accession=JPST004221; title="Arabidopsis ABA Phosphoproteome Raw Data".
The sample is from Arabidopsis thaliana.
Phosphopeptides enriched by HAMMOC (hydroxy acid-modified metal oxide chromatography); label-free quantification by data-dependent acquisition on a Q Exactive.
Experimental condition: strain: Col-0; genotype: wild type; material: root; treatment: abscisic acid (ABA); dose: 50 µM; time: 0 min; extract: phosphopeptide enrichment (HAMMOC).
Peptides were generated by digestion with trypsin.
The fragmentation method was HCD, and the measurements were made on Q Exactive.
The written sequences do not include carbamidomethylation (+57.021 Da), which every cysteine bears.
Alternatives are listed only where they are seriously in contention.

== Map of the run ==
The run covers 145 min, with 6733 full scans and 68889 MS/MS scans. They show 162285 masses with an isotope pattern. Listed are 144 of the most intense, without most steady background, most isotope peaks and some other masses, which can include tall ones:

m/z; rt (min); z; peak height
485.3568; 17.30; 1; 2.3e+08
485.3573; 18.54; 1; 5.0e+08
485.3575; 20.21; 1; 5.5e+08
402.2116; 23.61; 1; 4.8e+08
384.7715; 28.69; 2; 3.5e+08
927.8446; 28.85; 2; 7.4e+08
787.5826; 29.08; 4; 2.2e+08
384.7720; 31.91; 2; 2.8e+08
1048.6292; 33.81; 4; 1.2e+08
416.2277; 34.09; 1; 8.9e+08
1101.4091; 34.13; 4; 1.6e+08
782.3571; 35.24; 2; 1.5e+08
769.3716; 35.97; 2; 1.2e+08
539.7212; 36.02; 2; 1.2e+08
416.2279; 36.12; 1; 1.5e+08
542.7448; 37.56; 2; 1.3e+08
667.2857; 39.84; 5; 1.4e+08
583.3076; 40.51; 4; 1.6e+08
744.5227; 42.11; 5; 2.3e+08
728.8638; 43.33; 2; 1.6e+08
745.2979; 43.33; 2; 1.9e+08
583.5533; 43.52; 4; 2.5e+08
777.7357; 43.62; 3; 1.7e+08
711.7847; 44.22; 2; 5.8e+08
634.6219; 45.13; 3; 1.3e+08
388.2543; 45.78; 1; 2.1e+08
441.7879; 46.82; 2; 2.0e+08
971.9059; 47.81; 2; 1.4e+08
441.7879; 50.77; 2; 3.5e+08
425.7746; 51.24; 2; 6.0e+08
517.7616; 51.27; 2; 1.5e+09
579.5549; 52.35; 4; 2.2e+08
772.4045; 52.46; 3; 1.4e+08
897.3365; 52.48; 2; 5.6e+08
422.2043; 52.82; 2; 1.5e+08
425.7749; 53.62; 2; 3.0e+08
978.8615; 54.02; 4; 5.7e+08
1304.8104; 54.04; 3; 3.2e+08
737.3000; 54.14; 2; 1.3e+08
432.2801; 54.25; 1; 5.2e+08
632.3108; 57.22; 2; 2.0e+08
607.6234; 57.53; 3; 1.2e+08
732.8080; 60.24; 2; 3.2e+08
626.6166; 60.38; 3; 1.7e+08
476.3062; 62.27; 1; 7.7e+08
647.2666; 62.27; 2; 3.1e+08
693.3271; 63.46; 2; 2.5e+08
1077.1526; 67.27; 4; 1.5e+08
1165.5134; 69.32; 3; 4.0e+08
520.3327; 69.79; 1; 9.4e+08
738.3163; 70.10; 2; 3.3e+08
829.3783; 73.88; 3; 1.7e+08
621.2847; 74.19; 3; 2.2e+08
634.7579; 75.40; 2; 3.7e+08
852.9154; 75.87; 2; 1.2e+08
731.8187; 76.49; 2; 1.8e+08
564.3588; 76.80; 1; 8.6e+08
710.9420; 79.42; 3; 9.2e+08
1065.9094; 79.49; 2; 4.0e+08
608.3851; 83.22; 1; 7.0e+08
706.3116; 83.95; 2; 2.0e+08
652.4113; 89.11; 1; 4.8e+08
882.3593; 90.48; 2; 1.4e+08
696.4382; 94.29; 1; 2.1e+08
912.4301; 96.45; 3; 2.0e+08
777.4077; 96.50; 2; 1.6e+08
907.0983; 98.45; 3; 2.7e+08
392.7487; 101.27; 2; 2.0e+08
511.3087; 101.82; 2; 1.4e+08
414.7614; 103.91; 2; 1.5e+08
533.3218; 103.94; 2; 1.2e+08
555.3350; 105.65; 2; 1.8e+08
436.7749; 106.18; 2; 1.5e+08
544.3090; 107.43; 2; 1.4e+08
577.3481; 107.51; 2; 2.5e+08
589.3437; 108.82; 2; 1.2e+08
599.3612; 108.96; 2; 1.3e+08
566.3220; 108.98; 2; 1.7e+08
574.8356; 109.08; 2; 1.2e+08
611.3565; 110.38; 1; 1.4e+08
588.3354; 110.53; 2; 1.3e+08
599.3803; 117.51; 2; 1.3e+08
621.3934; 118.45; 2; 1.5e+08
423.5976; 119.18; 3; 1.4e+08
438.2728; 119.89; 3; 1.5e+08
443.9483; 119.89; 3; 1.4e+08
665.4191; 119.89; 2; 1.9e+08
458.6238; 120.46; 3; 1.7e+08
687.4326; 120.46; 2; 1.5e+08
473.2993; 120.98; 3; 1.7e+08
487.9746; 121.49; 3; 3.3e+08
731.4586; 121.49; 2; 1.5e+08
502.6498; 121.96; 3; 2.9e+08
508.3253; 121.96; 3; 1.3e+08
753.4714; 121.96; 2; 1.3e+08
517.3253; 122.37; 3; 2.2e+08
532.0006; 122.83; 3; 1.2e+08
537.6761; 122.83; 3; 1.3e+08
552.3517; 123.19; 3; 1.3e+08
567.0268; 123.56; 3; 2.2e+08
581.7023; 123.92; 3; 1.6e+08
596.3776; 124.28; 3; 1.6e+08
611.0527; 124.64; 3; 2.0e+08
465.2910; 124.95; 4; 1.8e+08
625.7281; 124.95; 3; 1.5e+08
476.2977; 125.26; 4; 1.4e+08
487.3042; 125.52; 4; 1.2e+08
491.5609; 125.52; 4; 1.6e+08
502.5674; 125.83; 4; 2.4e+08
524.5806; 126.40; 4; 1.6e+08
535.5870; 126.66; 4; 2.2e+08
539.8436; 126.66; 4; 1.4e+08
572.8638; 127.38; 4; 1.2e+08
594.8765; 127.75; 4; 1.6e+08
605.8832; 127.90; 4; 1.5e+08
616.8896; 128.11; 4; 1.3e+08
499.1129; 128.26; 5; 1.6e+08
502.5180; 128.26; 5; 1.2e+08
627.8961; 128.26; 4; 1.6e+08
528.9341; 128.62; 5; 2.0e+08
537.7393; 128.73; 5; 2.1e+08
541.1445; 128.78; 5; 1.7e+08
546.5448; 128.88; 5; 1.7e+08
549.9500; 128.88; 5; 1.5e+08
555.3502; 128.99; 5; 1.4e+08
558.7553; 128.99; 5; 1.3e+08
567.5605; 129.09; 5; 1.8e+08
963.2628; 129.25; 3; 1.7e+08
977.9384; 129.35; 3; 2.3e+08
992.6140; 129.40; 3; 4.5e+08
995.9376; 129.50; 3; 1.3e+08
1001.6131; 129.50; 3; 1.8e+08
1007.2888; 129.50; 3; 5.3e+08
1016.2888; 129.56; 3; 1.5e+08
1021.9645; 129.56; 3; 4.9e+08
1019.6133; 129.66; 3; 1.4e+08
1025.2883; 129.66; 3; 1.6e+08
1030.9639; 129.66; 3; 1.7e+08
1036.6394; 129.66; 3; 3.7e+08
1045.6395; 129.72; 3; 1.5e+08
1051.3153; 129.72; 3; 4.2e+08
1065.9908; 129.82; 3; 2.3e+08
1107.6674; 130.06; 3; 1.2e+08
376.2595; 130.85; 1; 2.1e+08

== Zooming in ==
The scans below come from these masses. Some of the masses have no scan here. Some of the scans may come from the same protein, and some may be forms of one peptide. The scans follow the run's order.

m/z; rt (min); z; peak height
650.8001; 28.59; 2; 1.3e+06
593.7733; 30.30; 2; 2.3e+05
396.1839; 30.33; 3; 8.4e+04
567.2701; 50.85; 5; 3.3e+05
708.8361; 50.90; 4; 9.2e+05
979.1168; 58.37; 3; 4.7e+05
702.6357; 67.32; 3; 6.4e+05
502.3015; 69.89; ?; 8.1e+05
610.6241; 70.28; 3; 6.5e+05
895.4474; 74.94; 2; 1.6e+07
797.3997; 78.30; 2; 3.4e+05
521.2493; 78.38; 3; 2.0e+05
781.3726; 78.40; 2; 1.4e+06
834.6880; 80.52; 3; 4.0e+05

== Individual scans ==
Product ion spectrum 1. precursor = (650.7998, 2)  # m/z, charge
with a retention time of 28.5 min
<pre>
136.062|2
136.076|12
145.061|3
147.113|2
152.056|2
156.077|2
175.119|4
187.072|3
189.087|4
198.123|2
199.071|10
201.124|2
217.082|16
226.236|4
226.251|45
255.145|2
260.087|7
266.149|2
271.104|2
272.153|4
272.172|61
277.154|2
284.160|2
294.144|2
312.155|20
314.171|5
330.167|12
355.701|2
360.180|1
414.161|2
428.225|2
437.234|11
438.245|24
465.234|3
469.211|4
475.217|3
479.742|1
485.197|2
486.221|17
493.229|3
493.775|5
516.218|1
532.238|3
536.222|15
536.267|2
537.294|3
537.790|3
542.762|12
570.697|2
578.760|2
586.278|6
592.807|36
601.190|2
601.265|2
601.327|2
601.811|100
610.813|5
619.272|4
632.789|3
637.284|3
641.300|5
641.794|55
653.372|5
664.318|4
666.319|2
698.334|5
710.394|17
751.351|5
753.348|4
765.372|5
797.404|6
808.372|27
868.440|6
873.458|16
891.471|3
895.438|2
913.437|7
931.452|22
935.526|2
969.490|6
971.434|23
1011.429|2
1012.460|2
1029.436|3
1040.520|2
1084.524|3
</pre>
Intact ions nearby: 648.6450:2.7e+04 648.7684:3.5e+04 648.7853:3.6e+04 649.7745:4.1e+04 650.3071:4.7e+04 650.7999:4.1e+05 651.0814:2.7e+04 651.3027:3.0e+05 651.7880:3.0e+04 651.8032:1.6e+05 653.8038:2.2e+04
Fragment matches:
* 136.08 = immonium Y
* 145.06 = int GS
* 175.12 = y1
* 189.09 = a2
* 199.07 = b2-H2O
* 201.12 = int SI
* 217.08 = b2
* 255.15 = y2-NH3
* 272.17 = y2
* 277.15 = int IY
* 312.16 = b3-H2O
* 330.17 = b3
* 355.70 = y7-H3PO4++
* 437.23 = y8-H3PO4++
* 438.25 = y4-H3PO4
* 465.23 = a4
* 475.22 = b4-H2O
* 486.22 = y8++
* 493.23 = b4
* 493.78 = y9-H3PO4++
* 532.24 = b5-H2O
* 536.22 = y4
* 537.29 = y10-H3PO4++
* 542.76 = y9++
* 586.28 = y10++
* 601.81 = precursor-H3PO4++
* 619.27 = b6-H2O
* 637.28 = b6
* 641.79 = precursor-H2O++
* 653.37 = y6-H3PO4
* 664.32 = y5
* 710.39 = y7-H3PO4
* 751.35 = y6
* 765.37 = b7
* 808.37 = y7
* 873.46 = y8-H3PO4
* 931.45 = b9-H3PO4
* 971.43 = y8
* 1011.43 = b9-H2O
* 1029.44 = b9
* 1084.52 = y9
Peptide call: ESIYGSKPS[Phospho]PR (confidence 99%)

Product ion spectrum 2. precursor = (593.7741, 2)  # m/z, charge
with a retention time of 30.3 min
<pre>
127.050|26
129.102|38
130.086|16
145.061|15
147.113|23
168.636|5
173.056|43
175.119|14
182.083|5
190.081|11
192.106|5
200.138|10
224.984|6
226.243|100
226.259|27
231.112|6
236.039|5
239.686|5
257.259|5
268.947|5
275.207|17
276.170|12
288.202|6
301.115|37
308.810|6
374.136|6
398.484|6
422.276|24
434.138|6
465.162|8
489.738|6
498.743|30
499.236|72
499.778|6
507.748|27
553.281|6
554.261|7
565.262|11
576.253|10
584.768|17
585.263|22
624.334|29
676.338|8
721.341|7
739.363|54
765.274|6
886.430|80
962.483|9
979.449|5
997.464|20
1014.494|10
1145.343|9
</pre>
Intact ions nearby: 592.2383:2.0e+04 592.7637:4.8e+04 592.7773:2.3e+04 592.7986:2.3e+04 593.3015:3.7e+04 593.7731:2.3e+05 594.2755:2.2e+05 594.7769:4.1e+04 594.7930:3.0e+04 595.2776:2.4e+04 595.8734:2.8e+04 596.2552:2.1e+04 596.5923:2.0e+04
Fragment matches:
* 129.10 = y1-H2O
* 130.09 = y1-NH3
* 145.06 = a2
* 147.11 = y1
* 173.06 = b2
* 275.21 = y2
* 276.17 = int FK
* 301.12 = b3
* 422.28 = y3
* 465.16 = int FDSD
* 498.74 = y8-H2O++
* 499.24 = y8-NH3++
* 507.75 = y8++
* 565.26 = y9++
* 584.77 = precursor-H2O++
* 585.26 = precursor-NH3++
* 624.33 = y5
* 739.36 = y6
* 765.27 = b7
* 886.43 = y7
* 997.46 = y8-NH3
* 1014.49 = y8
Peptide call: GDQFDSDFKK (confidence 99%)

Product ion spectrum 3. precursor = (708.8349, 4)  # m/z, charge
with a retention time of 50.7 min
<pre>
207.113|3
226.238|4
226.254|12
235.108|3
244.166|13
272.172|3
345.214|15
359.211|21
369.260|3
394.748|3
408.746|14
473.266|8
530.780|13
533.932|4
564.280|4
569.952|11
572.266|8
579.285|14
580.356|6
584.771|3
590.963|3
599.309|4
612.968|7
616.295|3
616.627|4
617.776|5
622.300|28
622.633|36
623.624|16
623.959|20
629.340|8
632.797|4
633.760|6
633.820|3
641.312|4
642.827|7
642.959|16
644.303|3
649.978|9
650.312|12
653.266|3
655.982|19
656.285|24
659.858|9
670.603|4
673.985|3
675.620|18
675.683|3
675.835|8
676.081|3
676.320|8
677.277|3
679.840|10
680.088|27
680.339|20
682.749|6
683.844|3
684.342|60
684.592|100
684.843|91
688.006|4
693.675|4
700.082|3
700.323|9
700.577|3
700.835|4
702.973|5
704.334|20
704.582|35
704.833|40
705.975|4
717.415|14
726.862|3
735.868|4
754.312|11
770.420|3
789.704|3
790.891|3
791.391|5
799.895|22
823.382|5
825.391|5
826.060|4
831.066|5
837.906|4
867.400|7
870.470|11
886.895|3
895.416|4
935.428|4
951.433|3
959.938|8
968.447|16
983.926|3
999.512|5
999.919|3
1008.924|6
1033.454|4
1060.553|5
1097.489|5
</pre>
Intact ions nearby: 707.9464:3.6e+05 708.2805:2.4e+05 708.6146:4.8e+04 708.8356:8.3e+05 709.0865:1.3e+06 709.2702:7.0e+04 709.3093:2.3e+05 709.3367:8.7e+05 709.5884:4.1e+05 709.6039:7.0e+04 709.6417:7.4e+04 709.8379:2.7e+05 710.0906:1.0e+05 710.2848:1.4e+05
Fragment matches:
* 244.17 = y2
* 359.21 = b6++
* 369.26 = b3
* 408.75 = b7++
* 473.27 = b8++
* 530.78 = b9++
* 579.29 = b14+++
* 580.36 = b5
* 599.31 = b10++
* 617.78 = y10++
* 622.30 = b15+++
* 622.63 = b15+++ iso1
* 633.82 = b11-H2O++
* 642.83 = b11++
* 653.27 = y5
* 655.98 = b16+++
* 684.34 = precursor-H3PO4++++
* 684.59 = precursor-H3PO4++++ iso1
* 684.84 = precursor-H3PO4++++ iso2
* 693.68 = b17+++
* 704.33 = precursor-H2O++++
* 704.58 = precursor-NH3++++
* 704.83 = precursor-NH3++++ iso1
* 705.98 = y17+++
* 717.42 = b6
* 726.86 = b12-H2O++
* 735.87 = b12++
* 754.31 = y6
* 790.89 = b13-H2O++
* 791.39 = b13-H2O++ iso1
* 799.90 = b13++
* 837.91 = y14-H3PO4++
* 867.40 = y7
* 870.47 = y8-H3PO4
* 886.90 = y14++
* 895.42 = y15-H3PO4++
* 959.94 = y16-H3PO4++
* 968.45 = y8
* 999.51 = y9-H3PO4
* 999.92 = y16-H2O++
* 1008.92 = y16++
* 1060.55 = b9
* 1097.49 = y9
Peptide call: VLRPNHVEDHSWQHETLTNQS[Phospho]PK (confidence 98%)

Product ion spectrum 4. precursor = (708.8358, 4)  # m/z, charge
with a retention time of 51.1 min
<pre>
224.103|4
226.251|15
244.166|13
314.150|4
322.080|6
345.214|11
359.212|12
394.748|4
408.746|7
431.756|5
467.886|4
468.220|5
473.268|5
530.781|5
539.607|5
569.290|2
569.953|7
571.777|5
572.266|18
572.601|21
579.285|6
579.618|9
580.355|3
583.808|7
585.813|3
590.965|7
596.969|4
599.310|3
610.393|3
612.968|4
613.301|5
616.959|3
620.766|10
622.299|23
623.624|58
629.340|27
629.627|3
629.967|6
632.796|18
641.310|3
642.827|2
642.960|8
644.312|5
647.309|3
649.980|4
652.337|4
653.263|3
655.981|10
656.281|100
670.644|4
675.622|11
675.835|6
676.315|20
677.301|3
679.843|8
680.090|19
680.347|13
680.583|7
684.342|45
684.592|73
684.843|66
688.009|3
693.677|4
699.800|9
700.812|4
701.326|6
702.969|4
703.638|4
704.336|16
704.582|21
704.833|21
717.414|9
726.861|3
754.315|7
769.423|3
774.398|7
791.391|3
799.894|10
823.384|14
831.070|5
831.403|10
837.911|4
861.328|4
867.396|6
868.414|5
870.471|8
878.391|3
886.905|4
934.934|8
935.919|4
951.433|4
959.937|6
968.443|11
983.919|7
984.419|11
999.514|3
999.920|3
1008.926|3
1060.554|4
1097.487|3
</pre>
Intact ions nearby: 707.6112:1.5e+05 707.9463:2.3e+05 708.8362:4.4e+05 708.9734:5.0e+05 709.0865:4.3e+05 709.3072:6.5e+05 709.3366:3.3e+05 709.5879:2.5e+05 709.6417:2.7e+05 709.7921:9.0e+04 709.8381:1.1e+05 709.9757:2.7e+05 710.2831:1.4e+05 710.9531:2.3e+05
Same precursor as scan 3 and at about the same time. Shared peaks include that scan's b17+++, y2, y5, y6, y7, y8, y9 and y16++.
Fragment matches:
* 244.17 = y2
* 359.21 = b6++
* 408.75 = b7++
* 473.27 = b8++
* 530.78 = b9++
* 579.29 = b14+++
* 579.62 = b14+++ iso1
* 580.36 = b5
* 599.31 = b10++
* 622.30 = b15+++
* 642.83 = b11++
* 653.26 = y5
* 655.98 = b16+++
* 684.34 = precursor-H3PO4++++
* 684.59 = precursor-H3PO4++++ iso1
* 684.84 = precursor-H3PO4++++ iso2
* 693.68 = b17+++
* 704.34 = precursor-H2O++++
* 704.58 = precursor-NH3++++
* 704.83 = precursor-NH3++++ iso1
* 717.41 = b6
* 726.86 = b12-H2O++
* 754.32 = y6
* 769.42 = y7-H3PO4
* 799.89 = b13++
* 837.91 = y14-H3PO4++
* 867.40 = y7
* 870.47 = y8-H3PO4
* 959.94 = y16-H3PO4++
* 968.44 = y8
* 999.51 = y9-H3PO4
* 999.92 = y16-H2O++
* 1008.93 = y16++
* 1060.55 = b9
* 1097.49 = y9
Peptide call: VLRPNHVEDHSWQHETLTNQS[Phospho]PK (confidence 98%)

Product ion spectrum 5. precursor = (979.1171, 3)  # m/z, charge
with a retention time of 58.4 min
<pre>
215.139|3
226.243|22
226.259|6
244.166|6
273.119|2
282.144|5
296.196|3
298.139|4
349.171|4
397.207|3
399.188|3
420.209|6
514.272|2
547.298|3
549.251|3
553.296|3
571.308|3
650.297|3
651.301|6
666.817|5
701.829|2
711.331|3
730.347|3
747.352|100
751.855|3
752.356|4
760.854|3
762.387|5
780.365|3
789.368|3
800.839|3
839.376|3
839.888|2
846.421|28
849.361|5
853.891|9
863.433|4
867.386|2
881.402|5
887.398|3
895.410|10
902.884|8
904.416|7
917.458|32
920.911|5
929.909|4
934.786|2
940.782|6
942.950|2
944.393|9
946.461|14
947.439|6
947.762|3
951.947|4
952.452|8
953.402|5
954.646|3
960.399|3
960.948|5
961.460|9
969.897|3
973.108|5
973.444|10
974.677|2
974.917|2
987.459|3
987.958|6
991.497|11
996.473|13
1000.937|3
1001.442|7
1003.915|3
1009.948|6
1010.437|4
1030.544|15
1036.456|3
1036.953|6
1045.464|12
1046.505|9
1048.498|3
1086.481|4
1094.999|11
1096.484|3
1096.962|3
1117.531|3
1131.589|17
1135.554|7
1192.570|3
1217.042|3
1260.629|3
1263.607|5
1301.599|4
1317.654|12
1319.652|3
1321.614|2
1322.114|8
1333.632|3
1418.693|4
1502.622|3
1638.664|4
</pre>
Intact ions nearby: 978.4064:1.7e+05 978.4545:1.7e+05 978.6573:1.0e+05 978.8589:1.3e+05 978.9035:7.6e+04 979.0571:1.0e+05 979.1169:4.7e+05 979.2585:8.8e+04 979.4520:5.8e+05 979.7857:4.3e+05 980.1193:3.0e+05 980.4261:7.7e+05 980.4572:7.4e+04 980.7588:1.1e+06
Fragment matches:
* 215.14 = int TL
* 273.12 = int QGS
* 296.20 = b3
* 349.17 = y3
* 399.19 = int PTEA
* 420.21 = y4
* 547.30 = b5
* 549.25 = y5
* 650.30 = y6
* 666.82 = b14-H3PO4++
* 747.35 = y7
* 760.85 = b16-H3PO4++
* 762.39 = b7
* 789.37 = b17-H3PO4++
* 800.84 = b16-H2O++
* 846.42 = y8
* 853.89 = b18-H3PO4++
* 863.43 = b8
* 902.88 = b18++
* 904.42 = b19-H3PO4++
* 917.46 = y9
* 944.39 = b19-H2O++
* 946.46 = precursor-H3PO4+++
* 953.40 = b19++
* 960.95 = b20-H3PO4++
* 973.11 = precursor-H2O+++
* 973.44 = precursor-NH3+++
* 987.96 = y21-H3PO4++
* 991.50 = b9
* 996.47 = b21-H3PO4++
* 1000.94 = b20-H2O++
* 1001.44 = b20-H2O++ iso1
* 1009.95 = b20++
* 1030.54 = y10
* 1036.46 = b21-H2O++
* 1036.95 = y21++
* 1045.46 = b21++
* 1086.48 = b22-NH3++
* 1095.00 = b22++
* 1117.53 = b11-H2O
* 1131.59 = y11
* 1135.55 = b11
* 1192.57 = b12
* 1260.63 = y12
* 1263.61 = b13
* 1317.65 = y13
* 1418.69 = y14
Peptide call: PVVNHNTTQGSGAS[Phospho]STGETLAVPTEASDK (confidence 95%); or PVVNHNTTQGSGASS[Phospho]TGETLAVPTEASDK (confidence 5%)

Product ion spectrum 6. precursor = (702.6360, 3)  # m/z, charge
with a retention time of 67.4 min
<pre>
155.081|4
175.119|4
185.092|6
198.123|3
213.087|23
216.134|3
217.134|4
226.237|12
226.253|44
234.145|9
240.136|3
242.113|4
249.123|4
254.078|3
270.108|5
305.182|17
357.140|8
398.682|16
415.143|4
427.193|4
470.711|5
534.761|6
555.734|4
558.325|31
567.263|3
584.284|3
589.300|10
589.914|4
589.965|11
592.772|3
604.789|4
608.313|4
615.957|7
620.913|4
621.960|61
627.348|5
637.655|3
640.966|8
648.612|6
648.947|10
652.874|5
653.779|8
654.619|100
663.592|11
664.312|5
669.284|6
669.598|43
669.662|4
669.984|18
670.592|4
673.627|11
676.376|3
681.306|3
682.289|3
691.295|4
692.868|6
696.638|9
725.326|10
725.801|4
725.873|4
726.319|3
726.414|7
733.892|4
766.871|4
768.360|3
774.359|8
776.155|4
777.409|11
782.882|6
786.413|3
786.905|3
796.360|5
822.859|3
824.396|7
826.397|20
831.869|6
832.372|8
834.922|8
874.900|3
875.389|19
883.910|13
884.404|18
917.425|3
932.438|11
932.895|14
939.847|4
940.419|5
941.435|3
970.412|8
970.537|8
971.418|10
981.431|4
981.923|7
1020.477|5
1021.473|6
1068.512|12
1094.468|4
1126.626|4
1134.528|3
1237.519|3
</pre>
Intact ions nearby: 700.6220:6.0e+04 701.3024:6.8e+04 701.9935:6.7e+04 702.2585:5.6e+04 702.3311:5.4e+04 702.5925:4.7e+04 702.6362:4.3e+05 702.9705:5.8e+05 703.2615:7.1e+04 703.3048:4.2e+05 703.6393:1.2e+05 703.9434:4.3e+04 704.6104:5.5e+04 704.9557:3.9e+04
Fragment matches:
* 216.13 = y2-H2O
* 234.15 = y2
* 242.11 = b3
* 270.11 = int GPD
* 305.18 = y3
* 357.14 = b4
* 415.14 = int PDSD
* 427.19 = b9-H2O++
* 470.71 = b10-H3PO4++
* 534.76 = y10++
* 558.33 = y6
* 592.77 = b12-H3PO4++
* 627.35 = y7-H3PO4
* 654.62 = y18+++
* 669.98 = precursor-H3PO4+++
* 673.63 = y19+++
* 682.29 = b13-H2O++
* 691.30 = b13++
* 696.64 = precursor-H2O+++
* 725.33 = y7
* 725.80 = b14-H3PO4++
* 726.41 = y8-H3PO4
* 774.36 = y14++
* 782.88 = y15-H3PO4++
* 822.86 = y15-H2O++
* 824.40 = y8
* 826.40 = y16-H3PO4++
* 831.87 = y15++
* 832.37 = y15++ iso1
* 875.39 = y16++
* 883.91 = y17-H3PO4++
* 884.40 = y17-H3PO4++ iso1
* 932.44 = y18-H3PO4++
* 932.90 = y17++
* 940.42 = b10-H3PO4
* 970.54 = y10-H3PO4
* 981.43 = y18++
* 1068.51 = y10
Peptide call: SGPDSDGRVS[Phospho]PFVS[Phospho]PGVASK (confidence 99%)

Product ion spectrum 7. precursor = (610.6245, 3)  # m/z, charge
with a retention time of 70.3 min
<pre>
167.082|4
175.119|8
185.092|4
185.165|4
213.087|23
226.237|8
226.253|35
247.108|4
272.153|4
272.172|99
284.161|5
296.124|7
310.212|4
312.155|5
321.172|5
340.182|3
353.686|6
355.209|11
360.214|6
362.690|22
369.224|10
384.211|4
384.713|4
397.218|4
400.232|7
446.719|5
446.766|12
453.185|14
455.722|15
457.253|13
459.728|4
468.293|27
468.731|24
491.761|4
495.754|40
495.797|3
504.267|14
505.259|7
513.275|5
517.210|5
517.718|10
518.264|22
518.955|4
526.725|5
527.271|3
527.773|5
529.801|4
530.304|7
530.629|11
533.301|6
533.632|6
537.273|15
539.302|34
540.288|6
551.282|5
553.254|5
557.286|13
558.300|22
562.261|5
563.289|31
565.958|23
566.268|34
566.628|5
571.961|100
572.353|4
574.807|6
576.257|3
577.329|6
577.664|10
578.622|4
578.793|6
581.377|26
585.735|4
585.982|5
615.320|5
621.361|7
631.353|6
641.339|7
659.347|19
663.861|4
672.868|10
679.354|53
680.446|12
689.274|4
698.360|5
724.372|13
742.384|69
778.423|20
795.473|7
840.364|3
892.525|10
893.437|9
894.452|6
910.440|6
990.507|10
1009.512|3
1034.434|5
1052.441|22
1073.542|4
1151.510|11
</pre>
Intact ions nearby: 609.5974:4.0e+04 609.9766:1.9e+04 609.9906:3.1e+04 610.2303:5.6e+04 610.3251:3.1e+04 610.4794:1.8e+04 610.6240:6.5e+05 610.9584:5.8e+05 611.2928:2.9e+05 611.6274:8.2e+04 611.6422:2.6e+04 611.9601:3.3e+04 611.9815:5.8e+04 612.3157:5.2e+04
Fragment matches:
* 175.12 = y1
* 185.09 = int PD-CO
* 213.09 = int PD
* 272.17 = y2
* 312.16 = int PDV
* 321.17 = b7-H2O++
* 340.18 = y5++
* 355.21 = y3-H3PO4
* 400.23 = b4
* 446.77 = y8-H3PO4++
* 453.19 = y3
* 457.25 = b5
* 468.29 = y4-H3PO4
* 495.75 = y8++
* 517.72 = b10-H2O++
* 526.73 = b10++
* 527.27 = b11-H3PO4++
* 530.30 = a6
* 537.27 = y9-H3PO4++
* 540.29 = b6-H2O
* 558.30 = b6
* 566.27 = y4
* 576.26 = b11++
* 581.38 = y5-H3PO4
* 631.35 = a7
* 641.34 = b7-H2O
* 659.35 = b7
* 679.35 = y5
* 680.45 = y6-H3PO4
* 742.38 = b8-H3PO4
* 778.42 = y6
* 795.47 = y7-H3PO4
* 840.36 = b8
* 892.53 = y8-H3PO4
* 990.51 = y8
* 1034.43 = b10-H2O
* 1052.44 = b10
* 1073.54 = y9-H3PO4
* 1151.51 = b11
Peptide call: RGSVGTTT[Phospho]PDVLLT[Phospho]PR (confidence 99%)

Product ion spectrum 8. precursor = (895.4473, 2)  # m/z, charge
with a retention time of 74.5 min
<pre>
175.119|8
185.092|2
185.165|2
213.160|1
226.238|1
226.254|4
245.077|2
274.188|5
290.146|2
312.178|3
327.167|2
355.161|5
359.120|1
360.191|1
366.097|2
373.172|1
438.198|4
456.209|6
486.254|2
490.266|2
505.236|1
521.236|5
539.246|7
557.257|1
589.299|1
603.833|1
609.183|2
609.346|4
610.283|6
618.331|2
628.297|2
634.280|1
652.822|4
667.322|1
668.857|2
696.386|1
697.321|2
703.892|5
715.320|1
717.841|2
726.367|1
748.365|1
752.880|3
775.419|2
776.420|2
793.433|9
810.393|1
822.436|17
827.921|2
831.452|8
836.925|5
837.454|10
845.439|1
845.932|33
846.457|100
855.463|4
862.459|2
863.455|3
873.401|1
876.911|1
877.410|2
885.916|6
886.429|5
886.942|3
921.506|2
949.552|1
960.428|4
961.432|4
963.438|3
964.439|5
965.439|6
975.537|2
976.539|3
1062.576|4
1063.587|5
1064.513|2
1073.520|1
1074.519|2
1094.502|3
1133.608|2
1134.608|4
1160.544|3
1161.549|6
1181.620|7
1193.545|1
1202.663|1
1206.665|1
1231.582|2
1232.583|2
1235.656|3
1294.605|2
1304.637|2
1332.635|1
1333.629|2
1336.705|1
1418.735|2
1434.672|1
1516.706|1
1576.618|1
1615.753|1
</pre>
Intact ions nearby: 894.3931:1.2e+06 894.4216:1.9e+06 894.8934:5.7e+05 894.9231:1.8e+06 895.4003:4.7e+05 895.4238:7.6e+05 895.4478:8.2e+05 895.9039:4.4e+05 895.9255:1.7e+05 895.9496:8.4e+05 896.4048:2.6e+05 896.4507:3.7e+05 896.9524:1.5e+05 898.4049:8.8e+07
Fragment matches:
* 175.12 = y1
* 185.09 = int PS
* 274.19 = y2
* 355.16 = b4-H2O
* 373.17 = b4
* 486.25 = b5
* 490.27 = y4
* 603.83 = y11-H3PO4++
* 652.82 = y11++
* 696.39 = b7
* 703.89 = y13-H3PO4++
* 752.88 = y13++
* 810.39 = y14++
* 846.46 = precursor-H3PO4++
* 949.55 = b9
* 1094.50 = y9
* 1202.66 = b12-H3PO4
* 1206.67 = y11-H3PO4
* 1304.64 = y11
* 1418.74 = b14-H3PO4
* 1516.71 = b14
Peptide call: AVDSLPLPRPSS[Phospho]SEVR (confidence 55%); or AVDSLPLPRPS[Phospho]SSEVR (confidence 45%)

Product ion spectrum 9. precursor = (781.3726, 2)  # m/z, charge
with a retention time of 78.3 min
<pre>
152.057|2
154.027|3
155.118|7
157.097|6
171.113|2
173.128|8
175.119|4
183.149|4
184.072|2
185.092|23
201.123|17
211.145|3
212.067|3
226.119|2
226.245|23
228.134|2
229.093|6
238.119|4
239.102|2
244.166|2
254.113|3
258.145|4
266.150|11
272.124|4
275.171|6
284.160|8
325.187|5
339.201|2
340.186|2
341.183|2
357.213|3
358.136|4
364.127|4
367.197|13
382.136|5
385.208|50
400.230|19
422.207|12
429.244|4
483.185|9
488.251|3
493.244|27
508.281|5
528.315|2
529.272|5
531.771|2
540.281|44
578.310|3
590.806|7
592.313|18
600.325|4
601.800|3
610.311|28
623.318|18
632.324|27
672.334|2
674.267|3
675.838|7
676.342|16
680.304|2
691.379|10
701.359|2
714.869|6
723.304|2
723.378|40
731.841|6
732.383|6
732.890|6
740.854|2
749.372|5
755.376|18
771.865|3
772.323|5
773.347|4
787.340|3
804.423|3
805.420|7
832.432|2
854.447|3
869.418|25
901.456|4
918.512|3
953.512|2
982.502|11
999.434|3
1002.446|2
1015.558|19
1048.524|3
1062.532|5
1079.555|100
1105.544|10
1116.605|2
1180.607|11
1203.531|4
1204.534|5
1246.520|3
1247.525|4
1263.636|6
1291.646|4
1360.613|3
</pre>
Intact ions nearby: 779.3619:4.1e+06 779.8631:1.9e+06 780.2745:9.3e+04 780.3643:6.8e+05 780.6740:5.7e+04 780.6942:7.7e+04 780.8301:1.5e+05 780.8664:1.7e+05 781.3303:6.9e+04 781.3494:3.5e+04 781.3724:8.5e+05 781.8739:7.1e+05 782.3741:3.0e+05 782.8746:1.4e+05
Fragment matches:
* 171.11 = int VA
* 173.13 = a2
* 183.15 = int PL-CO
* 201.12 = b2
* 211.15 = int PL
* 228.13 = int LN
* 258.15 = y2-NH3
* 275.17 = y2
* 284.16 = b3-H3PO4
* 325.19 = int PLN
* 364.13 = b3-H2O
* 382.14 = b3
* 385.21 = b4-H3PO4
* 422.21 = y3
* 429.24 = y4-CH4SO
* 483.19 = b4
* 488.25 = int PLNY
* 493.24 = y4
* 508.28 = y9-CH4SO++
* 528.32 = y5-CH4SO
* 531.77 = y9-NH3++
* 540.28 = y9++
* 590.81 = y10++
* 592.31 = y5
* 632.32 = y11-H3PO4++
* 675.84 = y12-H3PO4++
* 691.38 = y6-CH4SO
* 732.38 = precursor-H3PO4++
* 732.89 = precursor-H3PO4++ iso1
* 749.37 = precursor-CH4SO++
* 755.38 = y6
* 805.42 = y7-CH4SO
* 869.42 = y7
* 982.50 = y8
* 1015.56 = y9-CH4SO
* 1062.53 = y9-NH3
* 1079.56 = y9
* 1116.61 = y10-CH4SO
* 1180.61 = y10
* 1263.64 = y11-H3PO4
Peptide call: LST[Phospho]TPLNYVAM[Oxidation]QK (confidence 99%)

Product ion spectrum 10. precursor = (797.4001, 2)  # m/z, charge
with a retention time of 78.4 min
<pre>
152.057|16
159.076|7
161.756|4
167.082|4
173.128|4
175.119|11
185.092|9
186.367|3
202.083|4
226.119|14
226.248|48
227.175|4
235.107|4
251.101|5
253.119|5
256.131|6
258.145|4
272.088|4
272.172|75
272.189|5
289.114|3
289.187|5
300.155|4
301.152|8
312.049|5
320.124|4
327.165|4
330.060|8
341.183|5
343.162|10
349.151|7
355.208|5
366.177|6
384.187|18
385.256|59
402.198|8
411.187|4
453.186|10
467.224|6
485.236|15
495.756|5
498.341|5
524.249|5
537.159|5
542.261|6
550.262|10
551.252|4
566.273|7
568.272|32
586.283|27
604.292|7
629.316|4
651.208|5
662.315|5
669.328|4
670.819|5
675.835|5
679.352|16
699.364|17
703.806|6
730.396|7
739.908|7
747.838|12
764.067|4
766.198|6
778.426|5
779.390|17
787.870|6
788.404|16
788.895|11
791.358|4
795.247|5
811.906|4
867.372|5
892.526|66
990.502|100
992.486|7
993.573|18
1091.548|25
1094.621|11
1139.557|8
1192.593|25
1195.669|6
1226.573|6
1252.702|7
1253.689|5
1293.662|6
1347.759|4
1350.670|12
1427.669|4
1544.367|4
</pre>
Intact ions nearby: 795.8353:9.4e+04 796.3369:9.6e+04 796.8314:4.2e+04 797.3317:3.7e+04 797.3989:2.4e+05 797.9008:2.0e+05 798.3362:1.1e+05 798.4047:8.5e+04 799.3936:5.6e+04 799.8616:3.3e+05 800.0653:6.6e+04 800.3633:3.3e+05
Relative to scan 7, this peptide measures about 236.07 Da lighter. Recurring here: scan 7's y1, y2, y3, y4, y5, y6, y8 and y8++. Moved by the same mass: that scan's b8 to 604.29 (b7 here).
Fragment matches:
* 159.08 = int GT
* 175.12 = y1
* 226.12 = b3-H2O
* 227.18 = int LL
* 258.15 = int VGT
* 272.17 = y2
* 300.16 = int TTP
* 301.15 = b4
* 355.21 = y3-H3PO4
* 384.19 = b5-H2O
* 402.20 = b5
* 453.19 = y3
* 485.24 = b6-H2O
* 495.76 = y8++
* 566.27 = y4
* 586.28 = b7-H2O
* 604.29 = b7
* 675.84 = y12++
* 679.35 = y5
* 778.43 = y6
* 788.40 = precursor-H2O++
* 788.90 = precursor-NH3++
* 892.53 = y8-H3PO4
* 990.50 = y8
* 993.57 = y9-H3PO4
* 1091.55 = y9
* 1094.62 = y10-H3PO4
* 1192.59 = y10
* 1195.67 = y11-H3PO4
* 1252.70 = y12-H3PO4
* 1293.66 = y11
* 1350.67 = y12
Peptide call: GSVGTTTPDVLLT[Phospho]PR (confidence 99%)

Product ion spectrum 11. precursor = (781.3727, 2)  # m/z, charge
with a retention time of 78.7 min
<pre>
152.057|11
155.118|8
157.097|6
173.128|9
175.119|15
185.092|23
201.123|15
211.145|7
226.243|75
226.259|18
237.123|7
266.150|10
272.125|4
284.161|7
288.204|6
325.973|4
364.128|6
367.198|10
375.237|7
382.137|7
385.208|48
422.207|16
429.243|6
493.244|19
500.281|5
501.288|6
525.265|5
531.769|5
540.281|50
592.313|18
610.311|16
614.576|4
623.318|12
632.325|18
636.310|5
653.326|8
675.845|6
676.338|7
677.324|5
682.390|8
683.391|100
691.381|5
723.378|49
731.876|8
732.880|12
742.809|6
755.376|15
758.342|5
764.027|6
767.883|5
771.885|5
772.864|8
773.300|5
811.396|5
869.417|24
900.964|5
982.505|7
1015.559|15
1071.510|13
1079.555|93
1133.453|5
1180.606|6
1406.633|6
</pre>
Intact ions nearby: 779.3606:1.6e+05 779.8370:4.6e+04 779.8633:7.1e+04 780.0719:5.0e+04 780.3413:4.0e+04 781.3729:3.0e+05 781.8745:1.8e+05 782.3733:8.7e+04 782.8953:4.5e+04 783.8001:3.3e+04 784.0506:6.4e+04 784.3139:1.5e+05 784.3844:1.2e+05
Same precursor as scan 9 and at about the same time. Recurring here: scan 9's y4, y5, y6, y7, y8, y9, y9++ and y10.
Fragment matches:
* 173.13 = a2
* 201.12 = b2
* 211.15 = int PL
* 284.16 = b3-H3PO4
* 364.13 = b3-H2O
* 382.14 = b3
* 385.21 = b4-H3PO4
* 422.21 = y3
* 429.24 = y4-CH4SO
* 493.24 = y4
* 531.77 = y9-NH3++
* 540.28 = y9++
* 592.31 = y5
* 632.33 = y11-H3PO4++
* 675.85 = y12-H3PO4++
* 691.38 = y6-CH4SO
* 755.38 = y6
* 772.86 = precursor-NH3++
* 869.42 = y7
* 982.51 = y8
* 1015.56 = y9-CH4SO
* 1079.56 = y9
* 1180.61 = y10
Peptide call: LST[Phospho]TPLNYVAM[Oxidation]QK (confidence 98%)

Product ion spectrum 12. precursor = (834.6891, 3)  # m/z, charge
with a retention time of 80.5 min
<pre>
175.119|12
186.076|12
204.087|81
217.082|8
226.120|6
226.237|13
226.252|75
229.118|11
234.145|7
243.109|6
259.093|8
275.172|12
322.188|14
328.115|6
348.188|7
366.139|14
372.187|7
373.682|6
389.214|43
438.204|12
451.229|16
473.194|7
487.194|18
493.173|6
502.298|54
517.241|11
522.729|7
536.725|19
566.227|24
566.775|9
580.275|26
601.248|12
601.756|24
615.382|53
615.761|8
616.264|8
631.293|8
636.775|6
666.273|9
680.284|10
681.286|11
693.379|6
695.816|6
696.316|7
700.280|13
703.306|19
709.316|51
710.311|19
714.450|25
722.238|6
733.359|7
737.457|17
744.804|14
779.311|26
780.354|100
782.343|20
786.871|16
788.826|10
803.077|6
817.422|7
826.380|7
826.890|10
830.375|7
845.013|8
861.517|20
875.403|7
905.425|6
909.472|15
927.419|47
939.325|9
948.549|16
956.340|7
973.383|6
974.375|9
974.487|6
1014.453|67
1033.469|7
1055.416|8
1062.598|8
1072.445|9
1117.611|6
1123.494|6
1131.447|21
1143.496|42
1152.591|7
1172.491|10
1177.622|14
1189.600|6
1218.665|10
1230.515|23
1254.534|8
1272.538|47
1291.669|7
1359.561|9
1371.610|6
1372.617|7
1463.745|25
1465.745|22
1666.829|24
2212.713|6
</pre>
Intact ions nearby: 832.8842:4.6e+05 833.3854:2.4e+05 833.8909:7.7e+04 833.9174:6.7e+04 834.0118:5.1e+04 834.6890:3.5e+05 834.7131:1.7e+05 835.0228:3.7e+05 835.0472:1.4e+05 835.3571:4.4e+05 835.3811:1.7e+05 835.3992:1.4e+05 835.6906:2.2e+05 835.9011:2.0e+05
Fragment matches:
* 175.12 = y1
* 226.12 = y3++
* 322.19 = y2
* 451.23 = y3
* 517.24 = b10-H3PO4++
* 566.23 = b10++
* 566.78 = b11-H3PO4++
* 580.28 = y4
* 615.76 = b11++
* 616.26 = b11++ iso1
* 631.29 = b12-H3PO4++
* 636.78 = y10++
* 680.28 = b12++
* 695.82 = b13-H3PO4++
* 696.32 = b13-H3PO4++ iso1
* 709.32 = y5
* 744.80 = b13++
* 779.31 = b14-H2O++
* 780.35 = y6
* 927.42 = y7
* 1014.45 = y8
* 1033.47 = b10-H3PO4
* 1123.49 = y19-H3PO4++
* 1131.45 = b10
* 1143.50 = y9
* 1172.49 = y19++
* 1230.52 = b11
* 1254.53 = y10-H2O
* 1272.54 = y10
* 1359.56 = b12
* 1371.61 = y11
* 1372.62 = y11 iso1
Peptide call: SAPLSHNS[Phospho]QEVEESFAEEEFR (confidence 65%); or SAPLS[Phospho]HNSQEVEESFAEEEFR (confidence 30%); or S[Phospho]APLSHNSQEVEESFAEEEFR (confidence 5%)

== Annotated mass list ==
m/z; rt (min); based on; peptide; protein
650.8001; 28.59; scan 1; ESIYGSKPS[Phospho]PR; MAP65-6 (or a close relative)
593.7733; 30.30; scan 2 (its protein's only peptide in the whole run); GDQFDSDFKK; GSTZ1 (rests on one peptide)
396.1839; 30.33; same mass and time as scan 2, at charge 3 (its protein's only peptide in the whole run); GDQFDSDFKK; GSTZ1 (rests on one peptide)
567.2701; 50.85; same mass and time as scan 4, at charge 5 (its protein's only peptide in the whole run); VLRPNHVEDHSWQHETLTNQS[Phospho]PK; SCC2 (rests on one peptide)
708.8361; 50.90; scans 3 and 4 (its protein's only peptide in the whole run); VLRPNHVEDHSWQHETLTNQS[Phospho]PK; SCC2 (rests on one peptide)
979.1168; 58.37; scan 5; PVVNHNTTQGSGAS[Phospho]STGETLAVPTEASDK (site uncertain); Flocculation protein (DUF1296) (Q0WUY5)
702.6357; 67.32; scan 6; SGPDSDGRVS[Phospho]PFVS[Phospho]PGVASK; Flocculation protein (DUF1296) (Q0WUY5)
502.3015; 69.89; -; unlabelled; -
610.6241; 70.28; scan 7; RGSVGTTT[Phospho]PDVLLT[Phospho]PR; MAP65-6
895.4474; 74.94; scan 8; AVDSLPLPRPSS[Phospho]SEVR (site uncertain); Flocculation protein (DUF1296) (Q0WUY5)
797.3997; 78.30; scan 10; GSVGTTTPDVLLT[Phospho]PR; MAP65-6
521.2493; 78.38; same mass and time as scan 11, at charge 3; LST[Phospho]TPLNYVAM[Oxidation]QK; MAP65-6
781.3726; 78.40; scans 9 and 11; LST[Phospho]TPLNYVAM[Oxidation]QK; MAP65-6
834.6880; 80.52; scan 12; SAPLSHNS[Phospho]QEVEESFAEEEFR (site uncertain); Flocculation protein (DUF1296) (Q0WUY5)

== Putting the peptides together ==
- Scans 1, 7, 9, 10 and 11: 4 peptides of 65-kDa microtubule-associated protein 6 (MAP65-6, Q9SIS3). These scans cover residues 505-515, 541-556 and 574-586 of its 608 residues. 1 of the peptides could also come from a close relative.
- Scans 5, 6, 8 and 12: 4 peptides of Flocculation protein (DUF1296) (At3g07660, Q0WUY5). These scans cover residues 215-230, 312-340, 410-430 and 545-564 of its 841 residues.